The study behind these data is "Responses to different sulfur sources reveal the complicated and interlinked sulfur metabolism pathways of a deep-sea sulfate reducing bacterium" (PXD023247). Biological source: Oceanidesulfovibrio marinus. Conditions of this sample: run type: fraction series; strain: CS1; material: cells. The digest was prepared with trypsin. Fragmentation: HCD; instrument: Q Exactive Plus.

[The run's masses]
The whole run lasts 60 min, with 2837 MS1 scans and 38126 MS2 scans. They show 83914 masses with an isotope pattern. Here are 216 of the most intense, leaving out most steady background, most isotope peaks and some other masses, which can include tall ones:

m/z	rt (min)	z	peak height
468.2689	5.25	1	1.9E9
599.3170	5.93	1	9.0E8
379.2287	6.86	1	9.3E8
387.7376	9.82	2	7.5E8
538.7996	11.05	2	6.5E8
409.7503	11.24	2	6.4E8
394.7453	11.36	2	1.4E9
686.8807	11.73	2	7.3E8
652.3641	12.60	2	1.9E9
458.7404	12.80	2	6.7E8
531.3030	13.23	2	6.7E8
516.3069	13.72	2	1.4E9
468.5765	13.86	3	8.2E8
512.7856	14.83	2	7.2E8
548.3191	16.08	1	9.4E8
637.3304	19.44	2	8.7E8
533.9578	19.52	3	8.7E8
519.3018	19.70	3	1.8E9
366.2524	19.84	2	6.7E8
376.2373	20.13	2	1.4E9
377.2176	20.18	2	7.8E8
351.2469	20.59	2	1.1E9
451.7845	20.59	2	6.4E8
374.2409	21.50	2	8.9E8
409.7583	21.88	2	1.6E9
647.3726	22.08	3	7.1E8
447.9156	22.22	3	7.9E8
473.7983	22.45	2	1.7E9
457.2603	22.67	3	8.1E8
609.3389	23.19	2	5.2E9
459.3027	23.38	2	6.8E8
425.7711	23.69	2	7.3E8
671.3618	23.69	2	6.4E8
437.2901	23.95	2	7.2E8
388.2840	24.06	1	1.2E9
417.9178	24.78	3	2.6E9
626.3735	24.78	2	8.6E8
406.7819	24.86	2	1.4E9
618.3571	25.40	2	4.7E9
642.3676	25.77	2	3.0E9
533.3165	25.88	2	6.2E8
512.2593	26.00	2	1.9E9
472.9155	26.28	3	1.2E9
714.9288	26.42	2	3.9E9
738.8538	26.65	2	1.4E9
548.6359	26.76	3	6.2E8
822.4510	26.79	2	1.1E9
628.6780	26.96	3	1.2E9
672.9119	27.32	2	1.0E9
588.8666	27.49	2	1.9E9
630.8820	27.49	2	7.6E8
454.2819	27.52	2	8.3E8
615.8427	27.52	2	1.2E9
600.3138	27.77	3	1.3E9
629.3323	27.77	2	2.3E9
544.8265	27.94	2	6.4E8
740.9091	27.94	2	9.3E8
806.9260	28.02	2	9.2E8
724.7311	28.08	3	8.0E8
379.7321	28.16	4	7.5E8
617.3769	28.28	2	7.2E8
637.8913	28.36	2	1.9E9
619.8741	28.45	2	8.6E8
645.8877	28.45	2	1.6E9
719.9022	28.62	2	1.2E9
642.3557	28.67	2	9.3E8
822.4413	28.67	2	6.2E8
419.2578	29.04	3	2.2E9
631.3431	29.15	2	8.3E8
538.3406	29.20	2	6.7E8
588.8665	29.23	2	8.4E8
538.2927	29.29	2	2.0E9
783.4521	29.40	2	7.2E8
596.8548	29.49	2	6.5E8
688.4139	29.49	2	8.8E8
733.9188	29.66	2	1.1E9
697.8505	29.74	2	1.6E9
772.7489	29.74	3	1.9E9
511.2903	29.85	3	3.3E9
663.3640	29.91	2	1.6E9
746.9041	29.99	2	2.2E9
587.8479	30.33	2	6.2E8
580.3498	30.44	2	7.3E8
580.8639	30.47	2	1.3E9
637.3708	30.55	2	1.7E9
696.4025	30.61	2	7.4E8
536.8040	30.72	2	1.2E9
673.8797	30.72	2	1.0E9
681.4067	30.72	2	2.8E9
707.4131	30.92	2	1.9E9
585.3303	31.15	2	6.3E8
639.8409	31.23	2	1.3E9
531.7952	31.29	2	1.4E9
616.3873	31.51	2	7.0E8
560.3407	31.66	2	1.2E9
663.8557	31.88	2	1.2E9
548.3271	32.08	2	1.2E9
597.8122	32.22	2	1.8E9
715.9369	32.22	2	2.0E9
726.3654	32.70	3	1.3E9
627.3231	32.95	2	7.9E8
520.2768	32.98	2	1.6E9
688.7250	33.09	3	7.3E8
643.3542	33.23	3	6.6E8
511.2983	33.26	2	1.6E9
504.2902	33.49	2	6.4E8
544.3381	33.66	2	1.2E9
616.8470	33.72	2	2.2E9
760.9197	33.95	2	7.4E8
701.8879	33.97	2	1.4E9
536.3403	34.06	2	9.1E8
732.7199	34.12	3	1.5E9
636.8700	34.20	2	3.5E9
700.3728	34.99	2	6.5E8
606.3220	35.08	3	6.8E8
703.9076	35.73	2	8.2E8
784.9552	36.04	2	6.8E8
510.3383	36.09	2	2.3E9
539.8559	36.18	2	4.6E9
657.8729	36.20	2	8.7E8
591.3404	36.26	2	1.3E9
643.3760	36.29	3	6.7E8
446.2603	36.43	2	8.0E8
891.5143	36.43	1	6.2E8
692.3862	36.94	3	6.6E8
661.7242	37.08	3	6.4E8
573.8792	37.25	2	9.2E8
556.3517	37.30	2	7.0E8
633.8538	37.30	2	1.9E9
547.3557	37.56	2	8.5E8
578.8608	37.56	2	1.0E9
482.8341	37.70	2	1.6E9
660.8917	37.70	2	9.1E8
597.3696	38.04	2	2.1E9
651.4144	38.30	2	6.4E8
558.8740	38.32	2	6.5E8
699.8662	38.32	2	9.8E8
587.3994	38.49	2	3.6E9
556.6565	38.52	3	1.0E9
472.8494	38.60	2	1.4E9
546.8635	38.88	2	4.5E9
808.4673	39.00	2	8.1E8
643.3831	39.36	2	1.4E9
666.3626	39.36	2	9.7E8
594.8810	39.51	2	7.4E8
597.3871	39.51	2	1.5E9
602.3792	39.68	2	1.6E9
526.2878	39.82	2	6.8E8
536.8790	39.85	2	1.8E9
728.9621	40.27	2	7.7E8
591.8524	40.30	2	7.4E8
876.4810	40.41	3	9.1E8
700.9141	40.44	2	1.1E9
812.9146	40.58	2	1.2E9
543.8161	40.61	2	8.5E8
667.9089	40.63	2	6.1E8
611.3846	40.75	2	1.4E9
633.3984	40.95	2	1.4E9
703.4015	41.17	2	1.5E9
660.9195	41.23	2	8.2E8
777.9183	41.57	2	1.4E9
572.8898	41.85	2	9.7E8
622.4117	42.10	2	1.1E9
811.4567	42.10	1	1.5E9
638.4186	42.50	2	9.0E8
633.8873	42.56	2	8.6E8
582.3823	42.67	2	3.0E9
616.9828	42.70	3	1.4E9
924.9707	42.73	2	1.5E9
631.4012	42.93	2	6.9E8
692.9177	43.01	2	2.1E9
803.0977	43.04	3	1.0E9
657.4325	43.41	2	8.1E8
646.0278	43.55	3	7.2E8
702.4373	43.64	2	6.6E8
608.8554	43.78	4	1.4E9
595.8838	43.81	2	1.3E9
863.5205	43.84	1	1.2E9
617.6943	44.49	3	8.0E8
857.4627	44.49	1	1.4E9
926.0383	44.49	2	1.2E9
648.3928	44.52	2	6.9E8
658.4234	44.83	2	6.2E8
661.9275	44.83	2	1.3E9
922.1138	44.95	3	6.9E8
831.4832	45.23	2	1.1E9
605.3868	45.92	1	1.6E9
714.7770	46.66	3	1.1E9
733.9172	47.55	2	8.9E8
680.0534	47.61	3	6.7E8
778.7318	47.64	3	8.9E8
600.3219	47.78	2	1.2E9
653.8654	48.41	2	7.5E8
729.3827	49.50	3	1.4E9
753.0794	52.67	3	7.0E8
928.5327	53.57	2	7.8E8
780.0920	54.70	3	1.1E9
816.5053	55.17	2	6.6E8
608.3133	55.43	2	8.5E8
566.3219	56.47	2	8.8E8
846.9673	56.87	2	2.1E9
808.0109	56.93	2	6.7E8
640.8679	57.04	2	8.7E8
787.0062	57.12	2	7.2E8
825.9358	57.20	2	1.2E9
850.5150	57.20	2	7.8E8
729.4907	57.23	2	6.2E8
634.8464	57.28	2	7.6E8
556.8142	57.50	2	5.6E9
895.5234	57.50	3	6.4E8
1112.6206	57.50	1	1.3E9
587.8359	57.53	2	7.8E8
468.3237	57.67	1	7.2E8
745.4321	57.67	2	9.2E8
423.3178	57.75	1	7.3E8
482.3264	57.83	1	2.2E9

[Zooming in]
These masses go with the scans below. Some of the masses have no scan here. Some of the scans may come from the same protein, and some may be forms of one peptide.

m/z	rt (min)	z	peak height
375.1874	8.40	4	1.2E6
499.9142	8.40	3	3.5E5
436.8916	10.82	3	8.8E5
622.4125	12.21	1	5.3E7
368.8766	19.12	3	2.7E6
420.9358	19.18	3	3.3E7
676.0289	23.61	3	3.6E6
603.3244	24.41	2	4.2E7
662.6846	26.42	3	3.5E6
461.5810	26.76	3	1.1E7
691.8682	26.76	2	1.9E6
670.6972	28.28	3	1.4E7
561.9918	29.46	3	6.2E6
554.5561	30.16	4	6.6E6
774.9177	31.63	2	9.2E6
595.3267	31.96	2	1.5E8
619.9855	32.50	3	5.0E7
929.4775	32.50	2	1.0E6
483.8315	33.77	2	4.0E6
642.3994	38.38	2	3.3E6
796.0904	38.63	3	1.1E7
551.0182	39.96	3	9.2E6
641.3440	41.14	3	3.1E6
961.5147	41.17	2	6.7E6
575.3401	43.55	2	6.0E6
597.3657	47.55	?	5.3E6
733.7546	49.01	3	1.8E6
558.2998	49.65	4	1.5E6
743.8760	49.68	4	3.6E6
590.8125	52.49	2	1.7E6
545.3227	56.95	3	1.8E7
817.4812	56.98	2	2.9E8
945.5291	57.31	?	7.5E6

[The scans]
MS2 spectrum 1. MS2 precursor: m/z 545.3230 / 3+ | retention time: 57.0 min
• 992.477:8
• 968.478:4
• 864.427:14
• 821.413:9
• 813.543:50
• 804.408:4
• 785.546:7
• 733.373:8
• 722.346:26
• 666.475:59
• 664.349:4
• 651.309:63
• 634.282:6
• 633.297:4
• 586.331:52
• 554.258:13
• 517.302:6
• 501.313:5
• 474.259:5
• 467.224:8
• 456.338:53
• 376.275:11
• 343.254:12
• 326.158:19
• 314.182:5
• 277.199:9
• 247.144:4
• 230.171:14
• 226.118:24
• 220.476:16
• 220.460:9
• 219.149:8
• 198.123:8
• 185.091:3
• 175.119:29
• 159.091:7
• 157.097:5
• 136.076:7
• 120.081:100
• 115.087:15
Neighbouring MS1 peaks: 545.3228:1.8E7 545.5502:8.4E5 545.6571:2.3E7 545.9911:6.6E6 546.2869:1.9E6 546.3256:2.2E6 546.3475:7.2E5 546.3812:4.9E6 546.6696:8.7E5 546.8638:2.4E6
Fragment matches:
y1 +R: 175.119
y3 +YE: 467.224
y4 +S: 554.258
y5 +P: 651.309
y5++: 326.158
y6 +A: 722.346
y7 +V: 821.413
y8 +F: 968.478
b1 +[+229.1629]-L: 343.254
b2 +I: 456.338
b4 +PL: 666.475
b5 +F: 813.543
y5-H2O: 633.297
y5-NH3: 634.282
a5: 785.546
int PS-CO: 157.097
int PS: 185.091
int FV-CO: 219.149
int FV: 247.144
immonium F: 120.081
immonium Y: 136.076
whole tag: 230.171
Best candidate: [+229.1629]-LIPLFVAPSYER
Chance of being right: 0.99
Next best: none in contention

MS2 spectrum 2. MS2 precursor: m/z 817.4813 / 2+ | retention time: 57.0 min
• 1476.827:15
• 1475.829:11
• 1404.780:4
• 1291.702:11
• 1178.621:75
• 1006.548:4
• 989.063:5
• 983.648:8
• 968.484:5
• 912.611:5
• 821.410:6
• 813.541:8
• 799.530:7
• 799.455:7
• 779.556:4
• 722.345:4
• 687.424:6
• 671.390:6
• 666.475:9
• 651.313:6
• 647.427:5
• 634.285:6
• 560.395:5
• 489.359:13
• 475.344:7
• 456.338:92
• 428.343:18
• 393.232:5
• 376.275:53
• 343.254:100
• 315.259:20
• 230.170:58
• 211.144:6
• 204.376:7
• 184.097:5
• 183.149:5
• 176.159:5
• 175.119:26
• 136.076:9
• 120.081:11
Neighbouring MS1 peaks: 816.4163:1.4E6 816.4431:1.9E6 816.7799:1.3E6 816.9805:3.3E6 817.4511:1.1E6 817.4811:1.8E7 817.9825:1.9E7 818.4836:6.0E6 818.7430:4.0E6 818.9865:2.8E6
Same neutral mass as scan 1, at another charge and at about the same time. Shared peaks include that scan's b2, b4, b5, y1, y5, y6, y7 and y8.
Fragment matches:
y1 +R: 175.119
y5: 651.313
y6 +A: 722.345
y7 +V: 821.410
y8 +F: 968.484
y10 +PL: 1178.621
y11 +I: 1291.702
b1 +[+229.1629]-L: 343.254
b2 +I: 456.338
b4 +PL: 666.475
b5 +F: 813.541
b6 +V: 912.611
b7 +A: 983.648
y5-NH3: 634.285
a1: 315.259
a2: 428.343
int IP-CO: 183.149
int IP: 211.144
immonium F: 120.081
immonium Y: 136.076
whole tag: 230.170
Best candidate: [+229.1629]-LIPLFVAPSYER
Chance of being right: 0.99
Next best: none in contention

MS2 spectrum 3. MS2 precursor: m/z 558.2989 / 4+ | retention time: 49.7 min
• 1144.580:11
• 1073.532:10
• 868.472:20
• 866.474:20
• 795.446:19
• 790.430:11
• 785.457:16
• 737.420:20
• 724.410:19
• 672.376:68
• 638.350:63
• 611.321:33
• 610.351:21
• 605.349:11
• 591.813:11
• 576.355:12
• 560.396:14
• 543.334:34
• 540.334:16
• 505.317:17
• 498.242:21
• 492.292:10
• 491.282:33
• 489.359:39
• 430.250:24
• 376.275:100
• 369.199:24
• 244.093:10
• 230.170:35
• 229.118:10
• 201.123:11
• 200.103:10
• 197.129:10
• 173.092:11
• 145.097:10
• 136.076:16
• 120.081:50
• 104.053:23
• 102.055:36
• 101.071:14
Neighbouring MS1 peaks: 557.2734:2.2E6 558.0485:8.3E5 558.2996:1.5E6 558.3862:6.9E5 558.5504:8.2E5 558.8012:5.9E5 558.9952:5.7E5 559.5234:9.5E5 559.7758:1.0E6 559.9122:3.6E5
Fragment matches:
y3 +HGR: 369.199
y4 +E: 498.242
y5 +L: 611.321
y6 +I: 724.410
y7 +A: 795.446
y10 +DYA: 1144.580
b2 +[+229.1629]-EA: 430.250
b3 +L: 543.334
b4 +E: 672.376
b5 +L: 785.457
immonium Q: 101.071
immonium E: 102.055
immonium Y: 136.076
whole tag: 230.170
Best candidate: [+229.1629]-EALELTAQDYAAILEHGR with an M+1 precursor
Chance of being right: 0.99
Next best: none in contention

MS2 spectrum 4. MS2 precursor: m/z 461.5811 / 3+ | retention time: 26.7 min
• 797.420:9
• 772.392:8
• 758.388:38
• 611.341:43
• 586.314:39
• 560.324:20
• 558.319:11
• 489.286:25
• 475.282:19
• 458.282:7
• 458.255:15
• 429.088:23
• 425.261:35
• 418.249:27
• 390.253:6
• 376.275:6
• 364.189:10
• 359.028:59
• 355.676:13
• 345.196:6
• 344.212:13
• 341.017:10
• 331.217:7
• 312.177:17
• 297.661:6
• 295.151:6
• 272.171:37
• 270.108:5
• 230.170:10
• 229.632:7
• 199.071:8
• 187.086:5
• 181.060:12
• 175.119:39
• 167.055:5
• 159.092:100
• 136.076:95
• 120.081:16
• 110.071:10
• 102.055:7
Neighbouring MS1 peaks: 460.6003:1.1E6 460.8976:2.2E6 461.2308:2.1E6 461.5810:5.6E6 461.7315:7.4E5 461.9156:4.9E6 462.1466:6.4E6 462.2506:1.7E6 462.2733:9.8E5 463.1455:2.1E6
Fragment matches:
y1 +R: 175.119
y2 +H: 312.177
y3 +L: 425.261
y4 +W: 611.341
y5 +W: 797.420
b1 +[+229.1629]-N: 344.212
b2 +N: 458.255
b3 +Q: 586.314
b4 +W: 772.392
y2-NH3: 295.151
y4-NH3++: 297.661
a3: 558.319
immonium H: 110.071
immonium W: 159.092
whole tag: 230.170
Best candidate: [+229.1629]-NNQWWLHR
Chance of being right: 0.99
Next best: none in contention

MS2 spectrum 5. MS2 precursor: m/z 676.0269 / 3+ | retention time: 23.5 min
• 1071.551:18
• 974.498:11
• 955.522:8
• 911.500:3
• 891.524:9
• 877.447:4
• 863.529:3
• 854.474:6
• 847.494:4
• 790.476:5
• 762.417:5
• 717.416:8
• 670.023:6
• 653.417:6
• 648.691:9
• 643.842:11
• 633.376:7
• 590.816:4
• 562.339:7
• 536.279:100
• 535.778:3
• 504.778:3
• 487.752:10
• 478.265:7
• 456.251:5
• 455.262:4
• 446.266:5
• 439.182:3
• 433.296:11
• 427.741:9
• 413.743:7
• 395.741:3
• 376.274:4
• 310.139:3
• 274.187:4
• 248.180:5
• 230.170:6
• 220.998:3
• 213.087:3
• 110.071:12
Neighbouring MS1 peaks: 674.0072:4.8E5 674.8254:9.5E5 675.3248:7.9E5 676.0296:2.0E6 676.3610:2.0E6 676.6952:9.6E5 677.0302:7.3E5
Fragment matches:
y1 +K[+229.1629]: 376.274
y2 +G: 433.296
y3 +E: 562.339
y4 +A: 633.376
y5 +E: 762.417
y6 +D: 877.447
y7 +P: 974.498
y7++: 487.752
y8 +P: 1071.551
y8++: 536.279
b4: 717.416
b5 +H: 854.474
b5++: 427.741
b6 +T: 955.522
b6++: 478.265
b4-CH4SO: 653.417
b5-CH4SO: 790.476
b6-CH4SO: 891.524
precursor-H2O+++: 670.023
int PD: 213.087
int PPD: 310.139
int PPDE: 439.182
immonium H: 110.071
whole tag: 230.170
Best candidate: [+229.1629]-M[+15.9949]LLNHTPPDEAEGK[+229.1629]
Chance of being right: 0.99
Next best: none in contention

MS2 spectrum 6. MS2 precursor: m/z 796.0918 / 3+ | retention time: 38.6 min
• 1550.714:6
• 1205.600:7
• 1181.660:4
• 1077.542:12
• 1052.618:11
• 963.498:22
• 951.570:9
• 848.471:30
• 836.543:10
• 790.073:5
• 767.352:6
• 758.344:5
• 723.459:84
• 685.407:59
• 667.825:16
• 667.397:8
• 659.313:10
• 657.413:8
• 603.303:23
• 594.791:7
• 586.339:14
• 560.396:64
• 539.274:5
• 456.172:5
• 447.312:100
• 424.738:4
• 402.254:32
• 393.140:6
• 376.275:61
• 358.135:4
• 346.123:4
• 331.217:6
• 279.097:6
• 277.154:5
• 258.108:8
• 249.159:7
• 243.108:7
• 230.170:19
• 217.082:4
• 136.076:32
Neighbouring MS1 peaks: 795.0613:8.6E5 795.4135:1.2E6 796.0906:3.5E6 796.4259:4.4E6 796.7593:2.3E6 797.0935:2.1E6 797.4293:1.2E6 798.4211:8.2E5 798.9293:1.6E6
Fragment matches:
y1 +K[+229.1629]: 376.275
y2 +A: 447.312
y3 +I: 560.396
y4 +Y: 723.459
y5 +I: 836.543
y6 +D: 951.570
y7 +T: 1052.618
y8 +E: 1181.660
b1 +[+229.1629]-T: 331.217
b2 +A: 402.254
b4 +PS: 586.339
b5 +V: 685.407
b6 +Y: 848.471
b7 +D: 963.498
b8 +N: 1077.542
b9 +Q: 1205.600
b12 +ETD: 1550.714
b5-H2O: 667.397
a5: 657.413
int TD: 217.082
int NQ: 243.108
int IY-CO: 249.159
int QE: 258.108
int IY: 277.154
int YD: 279.097
int ETD: 346.123
int DNQ: 358.135
int YDN: 393.140
immonium Y: 136.076
whole tag: 230.170
Best candidate: [+229.1629]-TAPSVYDNQETDIYIAK[+229.1629]
Chance of being right: 0.99
Next best: none in contention

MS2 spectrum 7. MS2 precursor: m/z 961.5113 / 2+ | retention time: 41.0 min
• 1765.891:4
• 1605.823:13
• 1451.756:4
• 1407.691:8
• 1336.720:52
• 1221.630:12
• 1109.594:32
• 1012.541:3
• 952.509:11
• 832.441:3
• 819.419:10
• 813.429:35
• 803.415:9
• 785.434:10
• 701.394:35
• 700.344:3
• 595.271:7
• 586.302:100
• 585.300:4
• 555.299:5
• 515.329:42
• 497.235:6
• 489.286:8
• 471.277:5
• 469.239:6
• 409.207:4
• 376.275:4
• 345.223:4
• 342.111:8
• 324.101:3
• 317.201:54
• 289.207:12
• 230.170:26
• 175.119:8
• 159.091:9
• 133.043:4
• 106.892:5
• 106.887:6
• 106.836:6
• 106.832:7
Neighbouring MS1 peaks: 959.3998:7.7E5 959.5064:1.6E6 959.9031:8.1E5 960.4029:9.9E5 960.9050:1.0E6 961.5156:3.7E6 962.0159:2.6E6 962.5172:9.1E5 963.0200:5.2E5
Fragment matches:
y1 +R: 175.119
y3 +LG: 345.223
y5 +AV: 515.329
y7 +AD: 701.394
y10 +PVD: 1012.541
y11 +P: 1109.594
y11++: 555.299
y14 +GGL: 1336.720
y15 +N[+0.9840]: 1451.756
y17 +PG: 1605.823
y17++: 803.415
b1 +[+229.1629]-S: 317.201
b3 +PG: 471.277
b4 +N[+0.9840]: 586.302
b6 +GG: 700.344
b7 +L: 813.429
b11: 1221.630
b13 +AD: 1407.691
a1: 289.207
a7: 785.434
precursor-H2O++: 952.509
int PPVD: 409.207
int PGN[+0.9840]GGL: 497.235
int PPVDAD: 595.271
whole tag: 230.170
Best candidate: [+229.1629]-SPGN[+0.9840]GGLPPVDADAVLGR
Chance of being right: 0.99
Next best: none in contention

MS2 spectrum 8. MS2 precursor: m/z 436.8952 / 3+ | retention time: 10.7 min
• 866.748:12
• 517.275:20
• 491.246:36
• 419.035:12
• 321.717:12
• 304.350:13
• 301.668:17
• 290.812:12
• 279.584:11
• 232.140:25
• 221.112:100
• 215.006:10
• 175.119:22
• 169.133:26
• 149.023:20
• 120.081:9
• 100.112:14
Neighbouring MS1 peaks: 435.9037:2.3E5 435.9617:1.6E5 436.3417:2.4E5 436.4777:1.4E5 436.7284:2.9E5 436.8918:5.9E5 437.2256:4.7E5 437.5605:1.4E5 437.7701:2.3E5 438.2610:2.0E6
Fragment matches: no assignments
Best candidate: none found

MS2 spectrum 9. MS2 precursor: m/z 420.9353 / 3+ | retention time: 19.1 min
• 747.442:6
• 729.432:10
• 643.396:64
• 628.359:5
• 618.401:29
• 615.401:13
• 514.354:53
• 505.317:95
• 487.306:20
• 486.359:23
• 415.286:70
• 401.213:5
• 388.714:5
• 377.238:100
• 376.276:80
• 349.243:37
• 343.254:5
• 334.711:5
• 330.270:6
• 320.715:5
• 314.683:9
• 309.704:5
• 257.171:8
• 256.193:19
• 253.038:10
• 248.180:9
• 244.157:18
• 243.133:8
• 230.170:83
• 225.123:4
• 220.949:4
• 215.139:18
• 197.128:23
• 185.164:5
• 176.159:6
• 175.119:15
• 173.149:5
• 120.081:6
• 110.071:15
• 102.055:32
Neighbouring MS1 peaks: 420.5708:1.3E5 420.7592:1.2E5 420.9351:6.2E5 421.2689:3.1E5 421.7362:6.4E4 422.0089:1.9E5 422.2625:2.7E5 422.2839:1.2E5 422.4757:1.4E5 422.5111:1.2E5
Fragment matches:
y1 +K[+229.1629]: 376.276
y2 +E: 505.317
y3 +I: 618.401
y3++: 309.704
y4 +E: 747.442
b2 +K[+229.1629]G: 415.286
b3 +V: 514.354
b4 +E: 643.396
y2-H2O: 487.306
y2-H2O++: 244.157
y4-H2O: 729.432
a1: 330.270
a3: 486.359
a4: 615.401
int EI-CO: 215.139
int EI-H2O: 225.123
int EI: 243.133
immonium E: 102.055
whole tag: 230.170
Best candidate: K[+229.1629]GVEIEK[+229.1629]
Chance of being right: 0.80
Next best: none in contention

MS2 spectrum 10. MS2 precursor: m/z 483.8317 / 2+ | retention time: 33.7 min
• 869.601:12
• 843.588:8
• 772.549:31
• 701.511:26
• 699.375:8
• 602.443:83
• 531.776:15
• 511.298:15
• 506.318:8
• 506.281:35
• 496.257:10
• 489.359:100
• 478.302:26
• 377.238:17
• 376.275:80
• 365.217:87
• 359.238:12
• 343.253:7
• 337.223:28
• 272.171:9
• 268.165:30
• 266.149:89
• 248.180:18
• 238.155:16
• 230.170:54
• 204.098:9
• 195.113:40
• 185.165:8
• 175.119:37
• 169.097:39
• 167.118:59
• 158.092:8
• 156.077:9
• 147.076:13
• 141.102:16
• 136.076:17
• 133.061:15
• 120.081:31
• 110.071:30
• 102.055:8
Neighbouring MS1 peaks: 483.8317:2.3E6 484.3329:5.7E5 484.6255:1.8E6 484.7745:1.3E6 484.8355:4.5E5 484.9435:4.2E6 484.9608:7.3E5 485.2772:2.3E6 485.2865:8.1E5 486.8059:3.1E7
Fragment matches:
y1 +K[+229.1629]: 376.275
y2 +L: 489.359
y3 +L: 602.443
b2 +AP: 169.097
b3 +V: 268.165
b4 +P: 365.217
b5 +L: 478.302
a2: 141.102
a4: 337.223
whole tag: 230.170
Best candidate: APVPLLK[+229.1629]
Chance of being right: 0.85
Next best: none in contention

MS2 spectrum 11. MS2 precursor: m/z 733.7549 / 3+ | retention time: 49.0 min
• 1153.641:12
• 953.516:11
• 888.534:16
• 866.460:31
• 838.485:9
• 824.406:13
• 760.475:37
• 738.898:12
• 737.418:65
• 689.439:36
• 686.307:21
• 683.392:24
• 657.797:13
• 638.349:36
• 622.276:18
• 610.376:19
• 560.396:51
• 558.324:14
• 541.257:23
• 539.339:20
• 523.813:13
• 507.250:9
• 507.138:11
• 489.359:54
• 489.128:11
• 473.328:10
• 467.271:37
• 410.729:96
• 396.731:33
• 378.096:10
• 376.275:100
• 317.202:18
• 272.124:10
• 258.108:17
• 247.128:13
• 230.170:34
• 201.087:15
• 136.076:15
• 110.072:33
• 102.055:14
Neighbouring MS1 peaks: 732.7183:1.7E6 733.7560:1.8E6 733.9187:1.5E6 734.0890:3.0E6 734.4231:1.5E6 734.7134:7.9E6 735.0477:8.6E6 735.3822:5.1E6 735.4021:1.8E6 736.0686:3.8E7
Fragment matches:
y1 +K[+229.1629]: 376.275
y2 +Y: 539.339
y3 +A: 610.376
y5 +DL: 838.485
y6 +D: 953.516
b5: 683.392
b6++ +H: 410.729
b7++ +I: 467.271
b8++ +I: 523.813
b12++: 738.898
b9-H2O++: 558.324
a1: 317.202
immonium H: 110.072
immonium Y: 136.076
whole tag: 230.170
Best candidate: [+229.1629]-DLPAGHIISLDDLAYK[+229.1629]
Chance of being right: 0.99
Next best: none in contention
Probable second peptide in the scan: [+229.1629]-GFGFVEM[+15.9949]DDAGAAEAIK[+229.1629] (3+, m/z 734.71): y2 489.359, y3 560.396, b4 638.349, y4 689.439, b5 737.418, y5 760.475, b6 866.460, y7 888.534

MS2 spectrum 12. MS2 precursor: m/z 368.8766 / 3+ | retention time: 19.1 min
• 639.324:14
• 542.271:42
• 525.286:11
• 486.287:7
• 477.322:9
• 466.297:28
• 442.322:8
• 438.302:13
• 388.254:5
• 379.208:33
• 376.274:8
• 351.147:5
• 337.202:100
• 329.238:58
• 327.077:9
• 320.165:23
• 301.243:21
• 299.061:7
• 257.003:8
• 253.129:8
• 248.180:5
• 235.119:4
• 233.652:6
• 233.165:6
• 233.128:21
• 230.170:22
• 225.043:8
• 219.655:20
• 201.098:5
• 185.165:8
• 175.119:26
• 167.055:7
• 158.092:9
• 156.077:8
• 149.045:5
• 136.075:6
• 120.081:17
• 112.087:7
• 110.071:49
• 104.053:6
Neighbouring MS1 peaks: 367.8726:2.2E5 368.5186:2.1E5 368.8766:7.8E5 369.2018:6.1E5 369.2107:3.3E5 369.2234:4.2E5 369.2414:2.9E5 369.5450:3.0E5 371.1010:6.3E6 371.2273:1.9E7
Fragment matches:
y1 +R: 175.119
y3 +GF: 379.208
y4 +Y: 542.271
y5 +P: 639.324
y5++: 320.165
b1 +[+229.1629]-V: 329.238
b2 +H: 466.297
b2++: 233.652
y1-NH3: 158.092
a1: 301.243
a2: 438.302
int HP: 235.119
immonium H: 110.071
immonium R-NH3: 112.087
immonium F: 120.081
immonium Y: 136.075
whole tag: 230.170
Best candidate: [+229.1629]-VHPYGFR
Chance of being right: 0.98
Next best: none in contention

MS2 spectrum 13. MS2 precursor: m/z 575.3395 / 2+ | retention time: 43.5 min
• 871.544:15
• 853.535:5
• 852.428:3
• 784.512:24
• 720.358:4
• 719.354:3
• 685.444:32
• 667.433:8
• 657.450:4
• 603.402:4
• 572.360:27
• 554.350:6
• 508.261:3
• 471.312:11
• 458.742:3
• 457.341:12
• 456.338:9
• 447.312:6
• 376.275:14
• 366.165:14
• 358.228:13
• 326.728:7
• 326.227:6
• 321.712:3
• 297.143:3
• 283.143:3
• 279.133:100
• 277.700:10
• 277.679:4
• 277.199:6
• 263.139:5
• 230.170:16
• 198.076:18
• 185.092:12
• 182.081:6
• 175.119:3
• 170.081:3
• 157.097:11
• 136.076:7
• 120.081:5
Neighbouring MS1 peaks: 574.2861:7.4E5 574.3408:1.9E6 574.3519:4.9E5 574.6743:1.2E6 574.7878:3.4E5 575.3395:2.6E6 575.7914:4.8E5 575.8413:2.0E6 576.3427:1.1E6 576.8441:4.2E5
Fragment matches:
y1 +Y: 182.081
y2 +P: 279.133
y3 +S: 366.165
b1 +[+229.1629]-Q: 358.228
b2 +I: 471.312
b3 +T: 572.360
b4 +I: 685.444
b5 +V: 784.512
b6 +S: 871.544
b3-H2O: 554.350
b4-H2O: 667.433
b6-H2O: 853.535
a4: 657.450
int SP-CO: 157.097
int SP: 185.092
immonium Y: 136.076
whole tag: 230.170
Best candidate: [+229.1629]-QITIVSPY
Chance of being right: 0.99
Next best: none in contention

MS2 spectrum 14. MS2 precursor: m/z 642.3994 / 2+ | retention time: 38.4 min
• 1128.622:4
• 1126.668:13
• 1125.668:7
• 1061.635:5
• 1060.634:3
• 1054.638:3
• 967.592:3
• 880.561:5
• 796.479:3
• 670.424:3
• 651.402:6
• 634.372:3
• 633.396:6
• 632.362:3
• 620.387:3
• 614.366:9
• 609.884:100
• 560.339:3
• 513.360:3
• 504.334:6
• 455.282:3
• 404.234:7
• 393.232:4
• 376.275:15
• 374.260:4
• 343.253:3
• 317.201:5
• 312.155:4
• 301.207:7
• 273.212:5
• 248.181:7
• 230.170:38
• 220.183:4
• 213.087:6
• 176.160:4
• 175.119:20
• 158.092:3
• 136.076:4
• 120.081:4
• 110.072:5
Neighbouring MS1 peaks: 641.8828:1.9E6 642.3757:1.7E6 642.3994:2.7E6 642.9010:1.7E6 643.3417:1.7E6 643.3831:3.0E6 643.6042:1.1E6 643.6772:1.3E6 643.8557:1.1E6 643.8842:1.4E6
Fragment matches:
y1 +R: 175.119
y8: 880.561
y9 +S: 967.592
b1 +[+229.1629]-S: 317.201
b2 +S: 404.234
b6: 796.479
y1-NH3: 158.092
precursor-H2O++: 633.396
whole tag: 230.170
Best candidate: [+229.1629]-SSPVPVLTVR
Chance of being right: 0.75
Next best: none in contention

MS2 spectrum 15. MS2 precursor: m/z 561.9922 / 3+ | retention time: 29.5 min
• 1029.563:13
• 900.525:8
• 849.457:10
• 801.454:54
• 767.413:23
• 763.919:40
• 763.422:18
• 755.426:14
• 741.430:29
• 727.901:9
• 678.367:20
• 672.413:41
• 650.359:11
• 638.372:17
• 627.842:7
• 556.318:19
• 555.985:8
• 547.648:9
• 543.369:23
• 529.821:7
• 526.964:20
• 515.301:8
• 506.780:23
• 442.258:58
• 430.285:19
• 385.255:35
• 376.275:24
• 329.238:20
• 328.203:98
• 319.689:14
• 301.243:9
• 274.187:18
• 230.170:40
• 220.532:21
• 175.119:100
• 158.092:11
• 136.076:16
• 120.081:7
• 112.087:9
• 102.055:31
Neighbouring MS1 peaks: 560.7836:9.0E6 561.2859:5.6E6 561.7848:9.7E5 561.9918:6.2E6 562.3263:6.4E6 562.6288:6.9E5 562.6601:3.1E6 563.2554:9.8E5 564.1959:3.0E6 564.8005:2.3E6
Fragment matches:
y1 +R: 175.119
y3 +PL: 385.255
y5++ +NR: 328.203
y7++ +VE: 442.258
y8++ +E: 506.780
y10++ +LE: 627.842
y11++ +T: 678.367
b1 +[+229.1629]-V: 329.238
b2 +T: 430.285
b3 +L: 543.369
b4 +E: 672.413
b5 +E: 801.454
b6 +V: 900.525
b7 +E: 1029.563
b9++ +NR: 650.359
b11++ +PL: 755.426
y1-NH3: 158.092
y5-NH3: 638.372
y5-NH3++: 319.689
y6-NH3: 767.413
a1: 301.243
precursor-H2O+++: 555.985
precursor-NH3+++: 556.318
immonium E: 102.055
immonium R-NH3: 112.087
whole tag: 230.170
Best candidate: [+229.1629]-VTLEEVENRPLR
Chance of being right: 0.99
Next best: none in contention

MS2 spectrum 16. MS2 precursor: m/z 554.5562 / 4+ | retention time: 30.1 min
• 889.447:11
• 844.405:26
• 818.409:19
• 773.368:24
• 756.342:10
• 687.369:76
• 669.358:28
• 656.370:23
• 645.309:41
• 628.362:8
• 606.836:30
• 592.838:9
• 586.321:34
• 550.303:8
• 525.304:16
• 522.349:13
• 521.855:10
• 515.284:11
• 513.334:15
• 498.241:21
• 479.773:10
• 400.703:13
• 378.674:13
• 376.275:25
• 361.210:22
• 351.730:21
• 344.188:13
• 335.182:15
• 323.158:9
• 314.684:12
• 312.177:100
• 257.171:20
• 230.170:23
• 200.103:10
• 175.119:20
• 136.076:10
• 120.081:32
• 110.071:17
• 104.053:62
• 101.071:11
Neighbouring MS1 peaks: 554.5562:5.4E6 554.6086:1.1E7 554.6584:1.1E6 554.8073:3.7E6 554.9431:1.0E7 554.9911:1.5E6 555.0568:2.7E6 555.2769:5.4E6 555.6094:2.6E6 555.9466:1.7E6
Fragment matches:
y1 +K[+229.1629]: 376.275
y2 +H: 513.334
y2++: 257.171
y3 +D: 628.362
y3++: 314.684
y6+++ +VFE: 335.182
b2++ +[+229.1629]-K[+229.1629]D: 351.730
b5++ +YPS: 525.304
b6++ +Y: 606.836
b7++ +V: 656.370
precursor-NH3++++: 550.303
immonium H: 110.071
immonium F: 120.081
immonium Y: 136.076
whole tag: 230.170
Best candidate: [+229.1629]-K[+229.1629]DYPSYVFEDHK[+229.1629]
Chance of being right: 0.99
Next best: none in contention
Probable second peptide in the scan: [+229.1629]-MPGATMAQFADHR (3+, m/z 554.61): y1 175.119, y2 312.177, y4 498.241, b3 515.284, b4 586.321, y5 645.309, b5 687.369, y6 773.368, b6 818.409, y7 844.405, b7 889.447

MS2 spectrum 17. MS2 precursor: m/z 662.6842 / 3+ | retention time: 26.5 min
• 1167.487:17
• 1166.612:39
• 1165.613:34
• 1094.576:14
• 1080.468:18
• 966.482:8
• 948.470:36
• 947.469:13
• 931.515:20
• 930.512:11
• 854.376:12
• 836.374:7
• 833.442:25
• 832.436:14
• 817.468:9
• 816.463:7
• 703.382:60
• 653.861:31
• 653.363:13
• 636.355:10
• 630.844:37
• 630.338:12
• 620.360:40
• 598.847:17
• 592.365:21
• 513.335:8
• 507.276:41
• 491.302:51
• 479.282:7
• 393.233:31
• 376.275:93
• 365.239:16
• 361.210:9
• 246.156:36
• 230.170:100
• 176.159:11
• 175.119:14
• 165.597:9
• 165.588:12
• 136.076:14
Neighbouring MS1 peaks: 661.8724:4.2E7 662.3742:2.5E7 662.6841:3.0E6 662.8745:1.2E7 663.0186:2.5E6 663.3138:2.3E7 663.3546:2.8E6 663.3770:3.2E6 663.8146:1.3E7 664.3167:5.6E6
Fragment matches:
y1 +K[+229.1629]: 376.275
y2 +H: 513.335
y7: 1166.612
b3 +[+229.1629]-KDY: 636.355
b6-NH3: 966.482
immonium Y: 136.076
whole tag: 230.170
Best candidate: [+229.1629]-KDYPSYVFEDHK[+229.1629]
Chance of being right: 0.20
Next best: K[+229.1629]DYPSYVFEDHK[+229.1629] 0.15
Too few site-determining ions to place the modification firmly.

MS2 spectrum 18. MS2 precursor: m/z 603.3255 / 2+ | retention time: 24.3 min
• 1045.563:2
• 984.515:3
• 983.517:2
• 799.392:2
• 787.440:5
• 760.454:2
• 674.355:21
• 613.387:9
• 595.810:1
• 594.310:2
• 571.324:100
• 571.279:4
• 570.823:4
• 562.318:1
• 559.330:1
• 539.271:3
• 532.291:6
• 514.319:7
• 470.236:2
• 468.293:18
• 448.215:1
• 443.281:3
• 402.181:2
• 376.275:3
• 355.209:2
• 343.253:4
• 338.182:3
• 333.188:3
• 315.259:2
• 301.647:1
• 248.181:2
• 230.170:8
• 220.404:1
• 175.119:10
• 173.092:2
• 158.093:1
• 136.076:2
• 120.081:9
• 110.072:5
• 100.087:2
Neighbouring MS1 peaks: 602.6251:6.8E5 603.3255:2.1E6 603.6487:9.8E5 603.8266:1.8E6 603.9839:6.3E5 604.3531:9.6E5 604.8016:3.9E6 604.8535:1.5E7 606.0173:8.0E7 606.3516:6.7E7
Fragment matches:
y1 +R: 175.119
y4 +LPM[+15.9949]: 532.291
b1 +[+229.1629]-L: 343.253
b3 +SE: 559.330
b4 +D: 674.355
b5 +L: 787.440
y1-NH3: 158.093
y3-CH4SO: 355.209
y3-NH3: 402.181
y4-CH4SO: 468.293
y7-CH4SO: 799.392
a1: 315.259
precursor-CH4SO++: 571.324
whole tag: 230.170
Best candidate: [+229.1629]-LSEDLPM[+15.9949]R
Chance of being right: 0.99
Next best: none in contention

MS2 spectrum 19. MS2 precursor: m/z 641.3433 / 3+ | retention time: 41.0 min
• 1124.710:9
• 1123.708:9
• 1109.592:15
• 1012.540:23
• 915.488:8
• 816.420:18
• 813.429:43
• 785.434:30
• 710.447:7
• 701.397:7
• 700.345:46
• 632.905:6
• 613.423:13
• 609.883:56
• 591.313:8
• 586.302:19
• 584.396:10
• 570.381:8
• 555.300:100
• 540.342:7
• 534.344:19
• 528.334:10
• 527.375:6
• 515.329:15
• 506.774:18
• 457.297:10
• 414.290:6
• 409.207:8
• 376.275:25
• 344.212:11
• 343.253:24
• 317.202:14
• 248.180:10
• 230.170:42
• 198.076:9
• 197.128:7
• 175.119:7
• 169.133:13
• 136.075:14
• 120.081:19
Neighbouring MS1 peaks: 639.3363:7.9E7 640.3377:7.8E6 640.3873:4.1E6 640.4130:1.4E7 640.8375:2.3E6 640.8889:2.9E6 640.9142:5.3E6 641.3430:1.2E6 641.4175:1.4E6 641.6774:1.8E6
The same neutral mass as scan 7, at another charge and at about the same time. The peaks in common include that scan's b6, b7, y1, y5, y7, y10, y11 and y11++.
Fragment matches:
y1 +R: 175.119
y5: 515.329
y7 +AD: 701.397
y8 +D: 816.420
y9 +V: 915.488
y10 +P: 1012.540
y10++: 506.774
y11 +P: 1109.592
y11++: 555.300
b1 +[+229.1629]-S: 317.202
b4 +PGN[+0.9840]: 586.302
b6 +GG: 700.345
b7 +L: 813.429
a7: 785.434
int PV-CO: 169.133
int PV: 197.128
int PPVD: 409.207
whole tag: 230.170
Best candidate: [+229.1629]-SPGN[+0.9840]GGLPPVDADAVLGR
Chance of being right: 0.95
Next best: none in contention

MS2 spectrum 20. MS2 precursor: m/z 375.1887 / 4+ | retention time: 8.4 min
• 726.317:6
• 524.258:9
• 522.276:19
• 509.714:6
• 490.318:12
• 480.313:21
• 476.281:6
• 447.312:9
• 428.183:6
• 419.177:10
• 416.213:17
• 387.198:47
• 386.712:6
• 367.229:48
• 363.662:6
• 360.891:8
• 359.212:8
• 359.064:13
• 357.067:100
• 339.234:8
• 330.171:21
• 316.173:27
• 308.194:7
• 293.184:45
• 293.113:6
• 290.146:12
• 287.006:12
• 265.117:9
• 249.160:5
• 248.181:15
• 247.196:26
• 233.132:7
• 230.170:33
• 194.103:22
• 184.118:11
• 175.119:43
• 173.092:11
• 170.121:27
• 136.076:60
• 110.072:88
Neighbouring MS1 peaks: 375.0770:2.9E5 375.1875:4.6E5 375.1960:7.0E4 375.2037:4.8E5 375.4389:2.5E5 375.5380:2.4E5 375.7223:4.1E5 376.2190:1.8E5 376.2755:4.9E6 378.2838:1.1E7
Fragment matches:
y1 +R: 175.119
y2 +D: 290.146
y3 +P: 387.198
y3++: 194.103
y4 +H: 524.258
y6 +SD: 726.317
y6++: 363.662
y7++ +E: 428.183
y8++ +Y: 509.714
b1 +[+229.1629]-H: 367.229
b1++: 184.118
b2 +L: 480.313
b4++ +YE: 386.712
y7-H2O++: 419.177
a1: 339.234
int YE-CO: 265.117
int YE: 293.113
immonium H: 110.072
immonium Y: 136.076
whole tag: 230.170
Best candidate: [+229.1629]-HLYESDHPDR
Chance of being right: 0.99
Next best: none in contention

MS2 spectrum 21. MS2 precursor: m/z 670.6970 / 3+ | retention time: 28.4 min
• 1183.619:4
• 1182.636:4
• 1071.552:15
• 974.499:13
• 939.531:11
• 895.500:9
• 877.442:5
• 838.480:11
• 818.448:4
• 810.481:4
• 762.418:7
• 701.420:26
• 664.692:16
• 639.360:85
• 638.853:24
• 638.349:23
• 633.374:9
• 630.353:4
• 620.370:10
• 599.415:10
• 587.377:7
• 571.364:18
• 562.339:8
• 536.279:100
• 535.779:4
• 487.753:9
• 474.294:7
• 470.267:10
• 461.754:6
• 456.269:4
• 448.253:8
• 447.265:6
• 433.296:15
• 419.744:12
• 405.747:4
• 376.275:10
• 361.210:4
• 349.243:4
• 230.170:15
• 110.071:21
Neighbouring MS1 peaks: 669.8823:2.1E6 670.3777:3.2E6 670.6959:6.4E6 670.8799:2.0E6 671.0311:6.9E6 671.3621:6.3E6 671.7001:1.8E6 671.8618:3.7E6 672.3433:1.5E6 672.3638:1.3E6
Against scan 5, the neutral mass is about 15.99 Da lighter. Shared peaks include scan 5's y3, y4, y5, y6, y7, y7++, y8 and y8++. Moved by the same mass, divided by the ion's charge: scan 5's b4 to 701.420, b5 to 838.480, b5++ to 419.744, b6 to 939.531, b6++ to 470.267.
Fragment matches:
y1 +K[+229.1629]: 376.275
y2 +G: 433.296
y3 +E: 562.339
y4 +A: 633.374
y5 +E: 762.418
y6 +D: 877.442
y7 +P: 974.499
y7++: 487.753
y8 +P: 1071.552
y8++: 536.279
b1 +[+229.1629]-M: 361.210
b2 +L: 474.294
b3 +L: 587.377
b4 +N: 701.420
b5 +H: 838.480
b5++: 419.744
b6 +T: 939.531
b6++: 470.267
b6-NH3++: 461.754
a5: 810.481
precursor-H2O+++: 664.692
immonium H: 110.071
whole tag: 230.170
Best candidate: [+229.1629]-MLLNHTPPDEAEGK[+229.1629]
Chance of being right: 0.99
Next best: none in contention

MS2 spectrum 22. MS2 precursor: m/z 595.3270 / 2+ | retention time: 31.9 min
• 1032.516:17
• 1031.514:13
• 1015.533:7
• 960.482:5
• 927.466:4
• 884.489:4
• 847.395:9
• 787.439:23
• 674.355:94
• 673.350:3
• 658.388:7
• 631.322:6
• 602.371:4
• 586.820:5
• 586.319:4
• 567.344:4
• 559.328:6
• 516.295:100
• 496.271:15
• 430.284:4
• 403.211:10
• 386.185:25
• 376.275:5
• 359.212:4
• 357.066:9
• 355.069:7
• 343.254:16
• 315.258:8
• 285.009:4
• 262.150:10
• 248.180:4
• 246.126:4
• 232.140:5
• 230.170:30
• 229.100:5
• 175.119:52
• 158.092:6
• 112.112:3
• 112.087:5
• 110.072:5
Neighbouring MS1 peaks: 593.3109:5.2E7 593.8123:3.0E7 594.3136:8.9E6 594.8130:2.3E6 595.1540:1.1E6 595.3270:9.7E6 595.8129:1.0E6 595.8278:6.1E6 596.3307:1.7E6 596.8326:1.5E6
Against scan 18, the neutral mass is about 16.00 Da lighter. Recurring here: that scan's b1, b3, b4, b5 and y1. Moved by the same mass: that scan's y4 to 516.295.
Fragment matches:
y1 +R: 175.119
y3 +PM: 403.211
y4 +L: 516.295
y5 +D: 631.322
y7 +SE: 847.395
b1 +[+229.1629]-L: 343.254
b2 +S: 430.284
b3 +E: 559.328
b4 +D: 674.355
b5 +L: 787.439
b6 +P: 884.489
b7 +M: 1015.533
y1-NH3: 158.092
y3-NH3: 386.185
a1: 315.258
precursor-H2O++: 586.319
int PM: 229.100
immonium R-NH3: 112.087
whole tag: 230.170
precursor-H2O++ M+1: 586.820
Best candidate: [+229.1629]-LSEDLPMR
Chance of being right: 0.99
Next best: none in contention

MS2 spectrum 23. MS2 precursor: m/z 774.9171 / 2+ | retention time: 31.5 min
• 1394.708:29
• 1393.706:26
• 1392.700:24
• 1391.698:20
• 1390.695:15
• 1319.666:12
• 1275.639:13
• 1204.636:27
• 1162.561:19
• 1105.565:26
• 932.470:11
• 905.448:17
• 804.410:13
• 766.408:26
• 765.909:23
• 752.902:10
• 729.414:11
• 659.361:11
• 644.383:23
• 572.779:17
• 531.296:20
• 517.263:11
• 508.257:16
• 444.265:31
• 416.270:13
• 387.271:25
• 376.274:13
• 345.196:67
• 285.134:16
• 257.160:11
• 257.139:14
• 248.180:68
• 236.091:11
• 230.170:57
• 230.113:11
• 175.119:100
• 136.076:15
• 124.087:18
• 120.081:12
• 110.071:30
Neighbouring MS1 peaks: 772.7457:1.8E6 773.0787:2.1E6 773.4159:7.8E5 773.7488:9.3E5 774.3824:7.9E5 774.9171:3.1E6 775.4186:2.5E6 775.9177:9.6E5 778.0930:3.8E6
Fragment matches:
y1 +R: 175.119
y3 +LV: 387.271
y7: 905.448
y9 +SI: 1105.565
y10 +V: 1204.636
b1 +[+229.1629]-D: 345.196
b2 +V: 444.265
b3 +S: 531.296
b4 +I: 644.383
b5 +C[+57.0215]: 804.410
b6 +Q: 932.470
b8 +TE: 1162.561
b9 +L: 1275.639
y2-NH3: 257.160
a2: 416.270
precursor-H2O++: 765.909
precursor-NH3++: 766.408
int QT: 230.113
whole tag: 230.170
Best candidate: [+229.1629]-DVSIC[+57.0215]QTELVR
Chance of being right: 0.99
Next best: none in contention

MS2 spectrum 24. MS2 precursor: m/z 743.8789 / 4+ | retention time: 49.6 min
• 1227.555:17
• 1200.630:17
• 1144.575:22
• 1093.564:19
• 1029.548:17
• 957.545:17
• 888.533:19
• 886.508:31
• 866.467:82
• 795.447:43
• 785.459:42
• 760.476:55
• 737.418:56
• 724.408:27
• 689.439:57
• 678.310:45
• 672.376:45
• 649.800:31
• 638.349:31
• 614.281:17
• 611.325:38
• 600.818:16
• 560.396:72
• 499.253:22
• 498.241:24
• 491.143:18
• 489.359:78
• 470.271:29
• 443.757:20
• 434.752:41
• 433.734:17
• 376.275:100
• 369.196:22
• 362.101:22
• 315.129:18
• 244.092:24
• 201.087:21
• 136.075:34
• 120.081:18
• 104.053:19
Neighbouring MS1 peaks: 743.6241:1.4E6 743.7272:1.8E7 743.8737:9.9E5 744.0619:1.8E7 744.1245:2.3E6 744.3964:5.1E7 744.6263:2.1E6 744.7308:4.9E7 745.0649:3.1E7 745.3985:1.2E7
Fragment matches:
y3 +HGR: 369.196
y4 +E: 498.241
y5 +L: 611.325
y6 +I: 724.408
y7 +A: 795.447
y9 +YA: 1029.548
y10 +D: 1144.575
immonium Y: 136.075
Best candidate: [+229.1629]-TYGEHREALELTAQDYAAILEHGR
Chance of being right: 0.90
Next best: none in contention

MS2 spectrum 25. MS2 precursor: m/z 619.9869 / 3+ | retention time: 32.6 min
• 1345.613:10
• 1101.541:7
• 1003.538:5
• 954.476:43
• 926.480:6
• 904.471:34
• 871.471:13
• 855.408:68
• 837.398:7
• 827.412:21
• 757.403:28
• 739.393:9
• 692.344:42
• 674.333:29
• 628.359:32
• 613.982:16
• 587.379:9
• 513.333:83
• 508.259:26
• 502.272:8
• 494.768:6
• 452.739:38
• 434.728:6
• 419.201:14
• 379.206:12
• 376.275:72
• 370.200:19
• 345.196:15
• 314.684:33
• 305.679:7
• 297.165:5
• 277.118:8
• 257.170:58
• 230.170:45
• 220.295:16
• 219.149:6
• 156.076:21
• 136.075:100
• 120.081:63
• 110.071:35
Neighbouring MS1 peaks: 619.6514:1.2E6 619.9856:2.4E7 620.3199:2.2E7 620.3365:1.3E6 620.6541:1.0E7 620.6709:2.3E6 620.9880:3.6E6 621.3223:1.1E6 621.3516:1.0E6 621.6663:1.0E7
Compared with scan 16, this peptide measures about 357.26 Da lighter. Recurring here: that scan's y1, y2, y2++, y3 and y3++.
Fragment matches:
y1 +K[+229.1629]: 376.275
y2 +H: 513.333
y2++: 257.170
y3 +D: 628.359
y3++: 314.684
y4 +E: 757.403
y4++: 379.206
y5 +F: 904.471
y5++: 452.739
y6 +V: 1003.538
y6++: 502.272
b1 +[+229.1629]-D: 345.196
b2 +Y: 508.259
b4 +PS: 692.344
b5 +Y: 855.408
b6 +V: 954.476
b7 +F: 1101.541
b9 +ED: 1345.613
y3-H2O++: 305.679
y4-H2O: 739.393
y4-H2O++: 370.200
b4-H2O: 674.333
b5-H2O: 837.398
a5: 827.412
a6: 926.480
precursor-H2O+++: 613.982
int FE: 277.118
immonium H: 110.071
immonium F: 120.081
immonium Y: 136.075
whole tag: 230.170
Best candidate: [+229.1629]-DYPSYVFEDHK[+229.1629]
Chance of being right: 0.99
Next best: none in contention

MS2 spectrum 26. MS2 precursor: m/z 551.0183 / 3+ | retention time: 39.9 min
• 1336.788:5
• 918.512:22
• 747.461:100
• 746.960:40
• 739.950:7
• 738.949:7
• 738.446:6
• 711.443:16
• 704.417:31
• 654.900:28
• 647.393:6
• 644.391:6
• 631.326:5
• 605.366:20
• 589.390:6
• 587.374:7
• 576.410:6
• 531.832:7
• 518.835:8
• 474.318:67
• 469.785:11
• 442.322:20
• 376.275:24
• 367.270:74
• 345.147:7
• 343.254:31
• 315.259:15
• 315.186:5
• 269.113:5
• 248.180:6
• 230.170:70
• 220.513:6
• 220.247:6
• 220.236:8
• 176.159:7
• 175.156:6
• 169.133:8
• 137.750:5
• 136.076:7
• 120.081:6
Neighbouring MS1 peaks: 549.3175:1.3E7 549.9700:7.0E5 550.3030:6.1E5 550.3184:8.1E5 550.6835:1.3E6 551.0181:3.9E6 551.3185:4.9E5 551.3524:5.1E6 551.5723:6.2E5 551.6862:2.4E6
Fragment matches:
y1 +K[+229.1629]: 376.275
y2++ +K[+229.1629]: 367.270
y4++ +VD: 474.318
y5++ +D: 531.832
y6++ +F: 605.366
y7++ +V: 654.900
b1 +[+229.1629]-L: 343.254
b2 +V: 442.322
b3 +F: 589.390
b4 +D: 704.417
b6 +VD: 918.512
a1: 315.259
immonium F: 120.081
whole tag: 230.170
Best candidate: [+229.1629]-LVFDVDK[+229.1629]K[+229.1629]
Chance of being right: 0.99
Next best: none in contention

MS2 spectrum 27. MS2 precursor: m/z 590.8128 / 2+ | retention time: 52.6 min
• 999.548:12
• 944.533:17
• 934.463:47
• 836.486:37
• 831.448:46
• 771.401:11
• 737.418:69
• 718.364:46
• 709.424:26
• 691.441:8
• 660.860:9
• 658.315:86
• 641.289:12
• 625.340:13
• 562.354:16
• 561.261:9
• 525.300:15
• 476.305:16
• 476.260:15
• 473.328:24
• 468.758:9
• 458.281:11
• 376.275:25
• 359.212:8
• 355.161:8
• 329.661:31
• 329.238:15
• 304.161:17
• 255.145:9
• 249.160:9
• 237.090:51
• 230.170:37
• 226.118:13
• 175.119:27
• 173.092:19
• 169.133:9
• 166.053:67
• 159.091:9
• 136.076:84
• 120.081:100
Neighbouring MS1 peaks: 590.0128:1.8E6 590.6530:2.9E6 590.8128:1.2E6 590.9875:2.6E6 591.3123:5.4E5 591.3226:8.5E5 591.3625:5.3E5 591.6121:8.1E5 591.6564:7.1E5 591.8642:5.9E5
Fragment matches:
y1 +M[+15.9949]: 166.053
y2 +A: 237.090
b2 +[+229.1629]-LD: 458.281
b4 +ME: 718.364
b5 +L: 831.448
b6 +L: 944.533
y2-CH4SO: 173.092
whole tag: 230.170
Best candidate: [+229.1629]-LDMELLAM[+15.9949]
Chance of being right: 0.99
Next best: none in contention

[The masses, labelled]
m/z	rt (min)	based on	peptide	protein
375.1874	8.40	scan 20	[+229.1629]-HLYESDHPDR	cls
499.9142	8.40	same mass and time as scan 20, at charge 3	[+229.1629]-HLYESDHPDR	cls
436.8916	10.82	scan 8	unknown	-
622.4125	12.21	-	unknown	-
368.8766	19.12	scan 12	[+229.1629]-VHPYGFR	rpsC
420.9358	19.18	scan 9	K[+229.1629]GVEIEK[+229.1629] (uncertain)	rpsC, if the peptide is right
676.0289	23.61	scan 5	[+229.1629]-M[+15.9949]LLNHTPPDEAEGK[+229.1629]	Alkylhydroperoxidase family enzyme, contains CxxC motif (A0A6P1ZDI2)
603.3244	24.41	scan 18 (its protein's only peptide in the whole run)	[+229.1629]-LSEDLPM[+15.9949]R	DUF190 domain-containing protein (A0A6P1ZK95) (rests on one peptide)
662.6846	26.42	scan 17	[+229.1629]-KDYPSYVFEDHK[+229.1629] (only a guess)	rpsC, if the peptide is right
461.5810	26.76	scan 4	[+229.1629]-NNQWWLHR	cls
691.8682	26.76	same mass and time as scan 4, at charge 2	[+229.1629]-NNQWWLHR	cls
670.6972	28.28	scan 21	[+229.1629]-MLLNHTPPDEAEGK[+229.1629]	Alkylhydroperoxidase family enzyme, contains CxxC motif (A0A6P1ZDI2)
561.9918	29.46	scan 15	[+229.1629]-VTLEEVENRPLR	cls
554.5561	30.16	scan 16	[+229.1629]-K[+229.1629]DYPSYVFEDHK[+229.1629]	rpsC
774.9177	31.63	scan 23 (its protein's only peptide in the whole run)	[+229.1629]-DVSIC[+57.0215]QTELVR	Cysteine rich repeat-containing protein (A0ABX6NAY2) (rests on one peptide)
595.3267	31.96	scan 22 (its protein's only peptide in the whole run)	[+229.1629]-LSEDLPMR	DUF190 domain-containing protein (A0A6P1ZK95) (rests on one peptide)
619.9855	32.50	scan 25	[+229.1629]-DYPSYVFEDHK[+229.1629]	rpsC
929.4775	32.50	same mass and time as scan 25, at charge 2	[+229.1629]-DYPSYVFEDHK[+229.1629]	rpsC
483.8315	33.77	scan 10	APVPLLK[+229.1629]	YbbR-like domain-containing protein (A0ABX6NE08)
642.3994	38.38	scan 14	[+229.1629]-SSPVPVLTVR (uncertain)	Universal stress protein (A0A6P1ZG32), if the peptide is right
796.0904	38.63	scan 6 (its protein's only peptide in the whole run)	[+229.1629]-TAPSVYDNQETDIYIAK[+229.1629]	SagB/ThcOx family dehydrogenase (A0ABX6NFL2) (rests on one peptide)
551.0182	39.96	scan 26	[+229.1629]-LVFDVDK[+229.1629]K[+229.1629]	YbbR-like domain-containing protein (A0ABX6NE08)
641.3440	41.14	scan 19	[+229.1629]-SPGN[+0.9840]GGLPPVDADAVLGR	N-acetylneuraminate synthase (A0A6P1ZDG4)
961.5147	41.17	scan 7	[+229.1629]-SPGN[+0.9840]GGLPPVDADAVLGR	N-acetylneuraminate synthase (A0A6P1ZDG4)
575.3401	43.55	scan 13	[+229.1629]-QITIVSPY	cls
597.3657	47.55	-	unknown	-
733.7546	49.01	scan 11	[+229.1629]-DLPAGHIISLDDLAYK[+229.1629]	N-acetylneuraminate synthase (A0A6P1ZDG4)
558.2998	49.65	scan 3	[+229.1629]-EALELTAQDYAAILEHGR with an M+1 precursor	N-acetylneuraminate synthase (A0A6P1ZDG4)
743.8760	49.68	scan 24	[+229.1629]-TYGEHREALELTAQDYAAILEHGR	N-acetylneuraminate synthase (A0A6P1ZDG4)
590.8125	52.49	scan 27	[+229.1629]-LDMELLAM[+15.9949]	Alkylhydroperoxidase family enzyme, contains CxxC motif (A0A6P1ZDI2)
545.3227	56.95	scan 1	[+229.1629]-LIPLFVAPSYER	Universal stress protein (A0A6P1ZG32)
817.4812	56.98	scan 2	[+229.1629]-LIPLFVAPSYER	Universal stress protein (A0A6P1ZG32)
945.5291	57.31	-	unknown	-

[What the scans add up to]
- Scans 3, 7, 11, 19 and 24: 4 peptides of N-acetylneuraminate synthase (DQK91_17495, A0A6P1ZDG4). These scans cover residues 79-102 and 299-332 of its 356 residues.
- Scans 4, 13, 15 and 20: 4 peptides of Cardiolipin synthase (cls, A0A6P1ZC37). These scans cover residues 246-255, 330-337, 366-373 and 454-465 of its 480 residues.
- Scans 5, 21 and 27: 2 peptides of Alkylhydroperoxidase family enzyme, contains CxxC motif (DQK91_15660, A0A6P1ZDI2). These scans cover residues 1-14 and 58-65 of its 176 residues.
- Scans 10 and 26: 2 peptides of YbbR-like domain-containing protein (E8L03_06285, A0ABX6NE08). These scans cover residues 205-212 and 243-249 of its 323 residues.
- Scans 12, 16 and 25: 3 peptides of Small ribosomal subunit protein uS3 (rpsC, A0A6P1ZF95). These scans cover residues 5-11 and 26-37 of its 213 residues. Scans 9 and 17 may belong here too.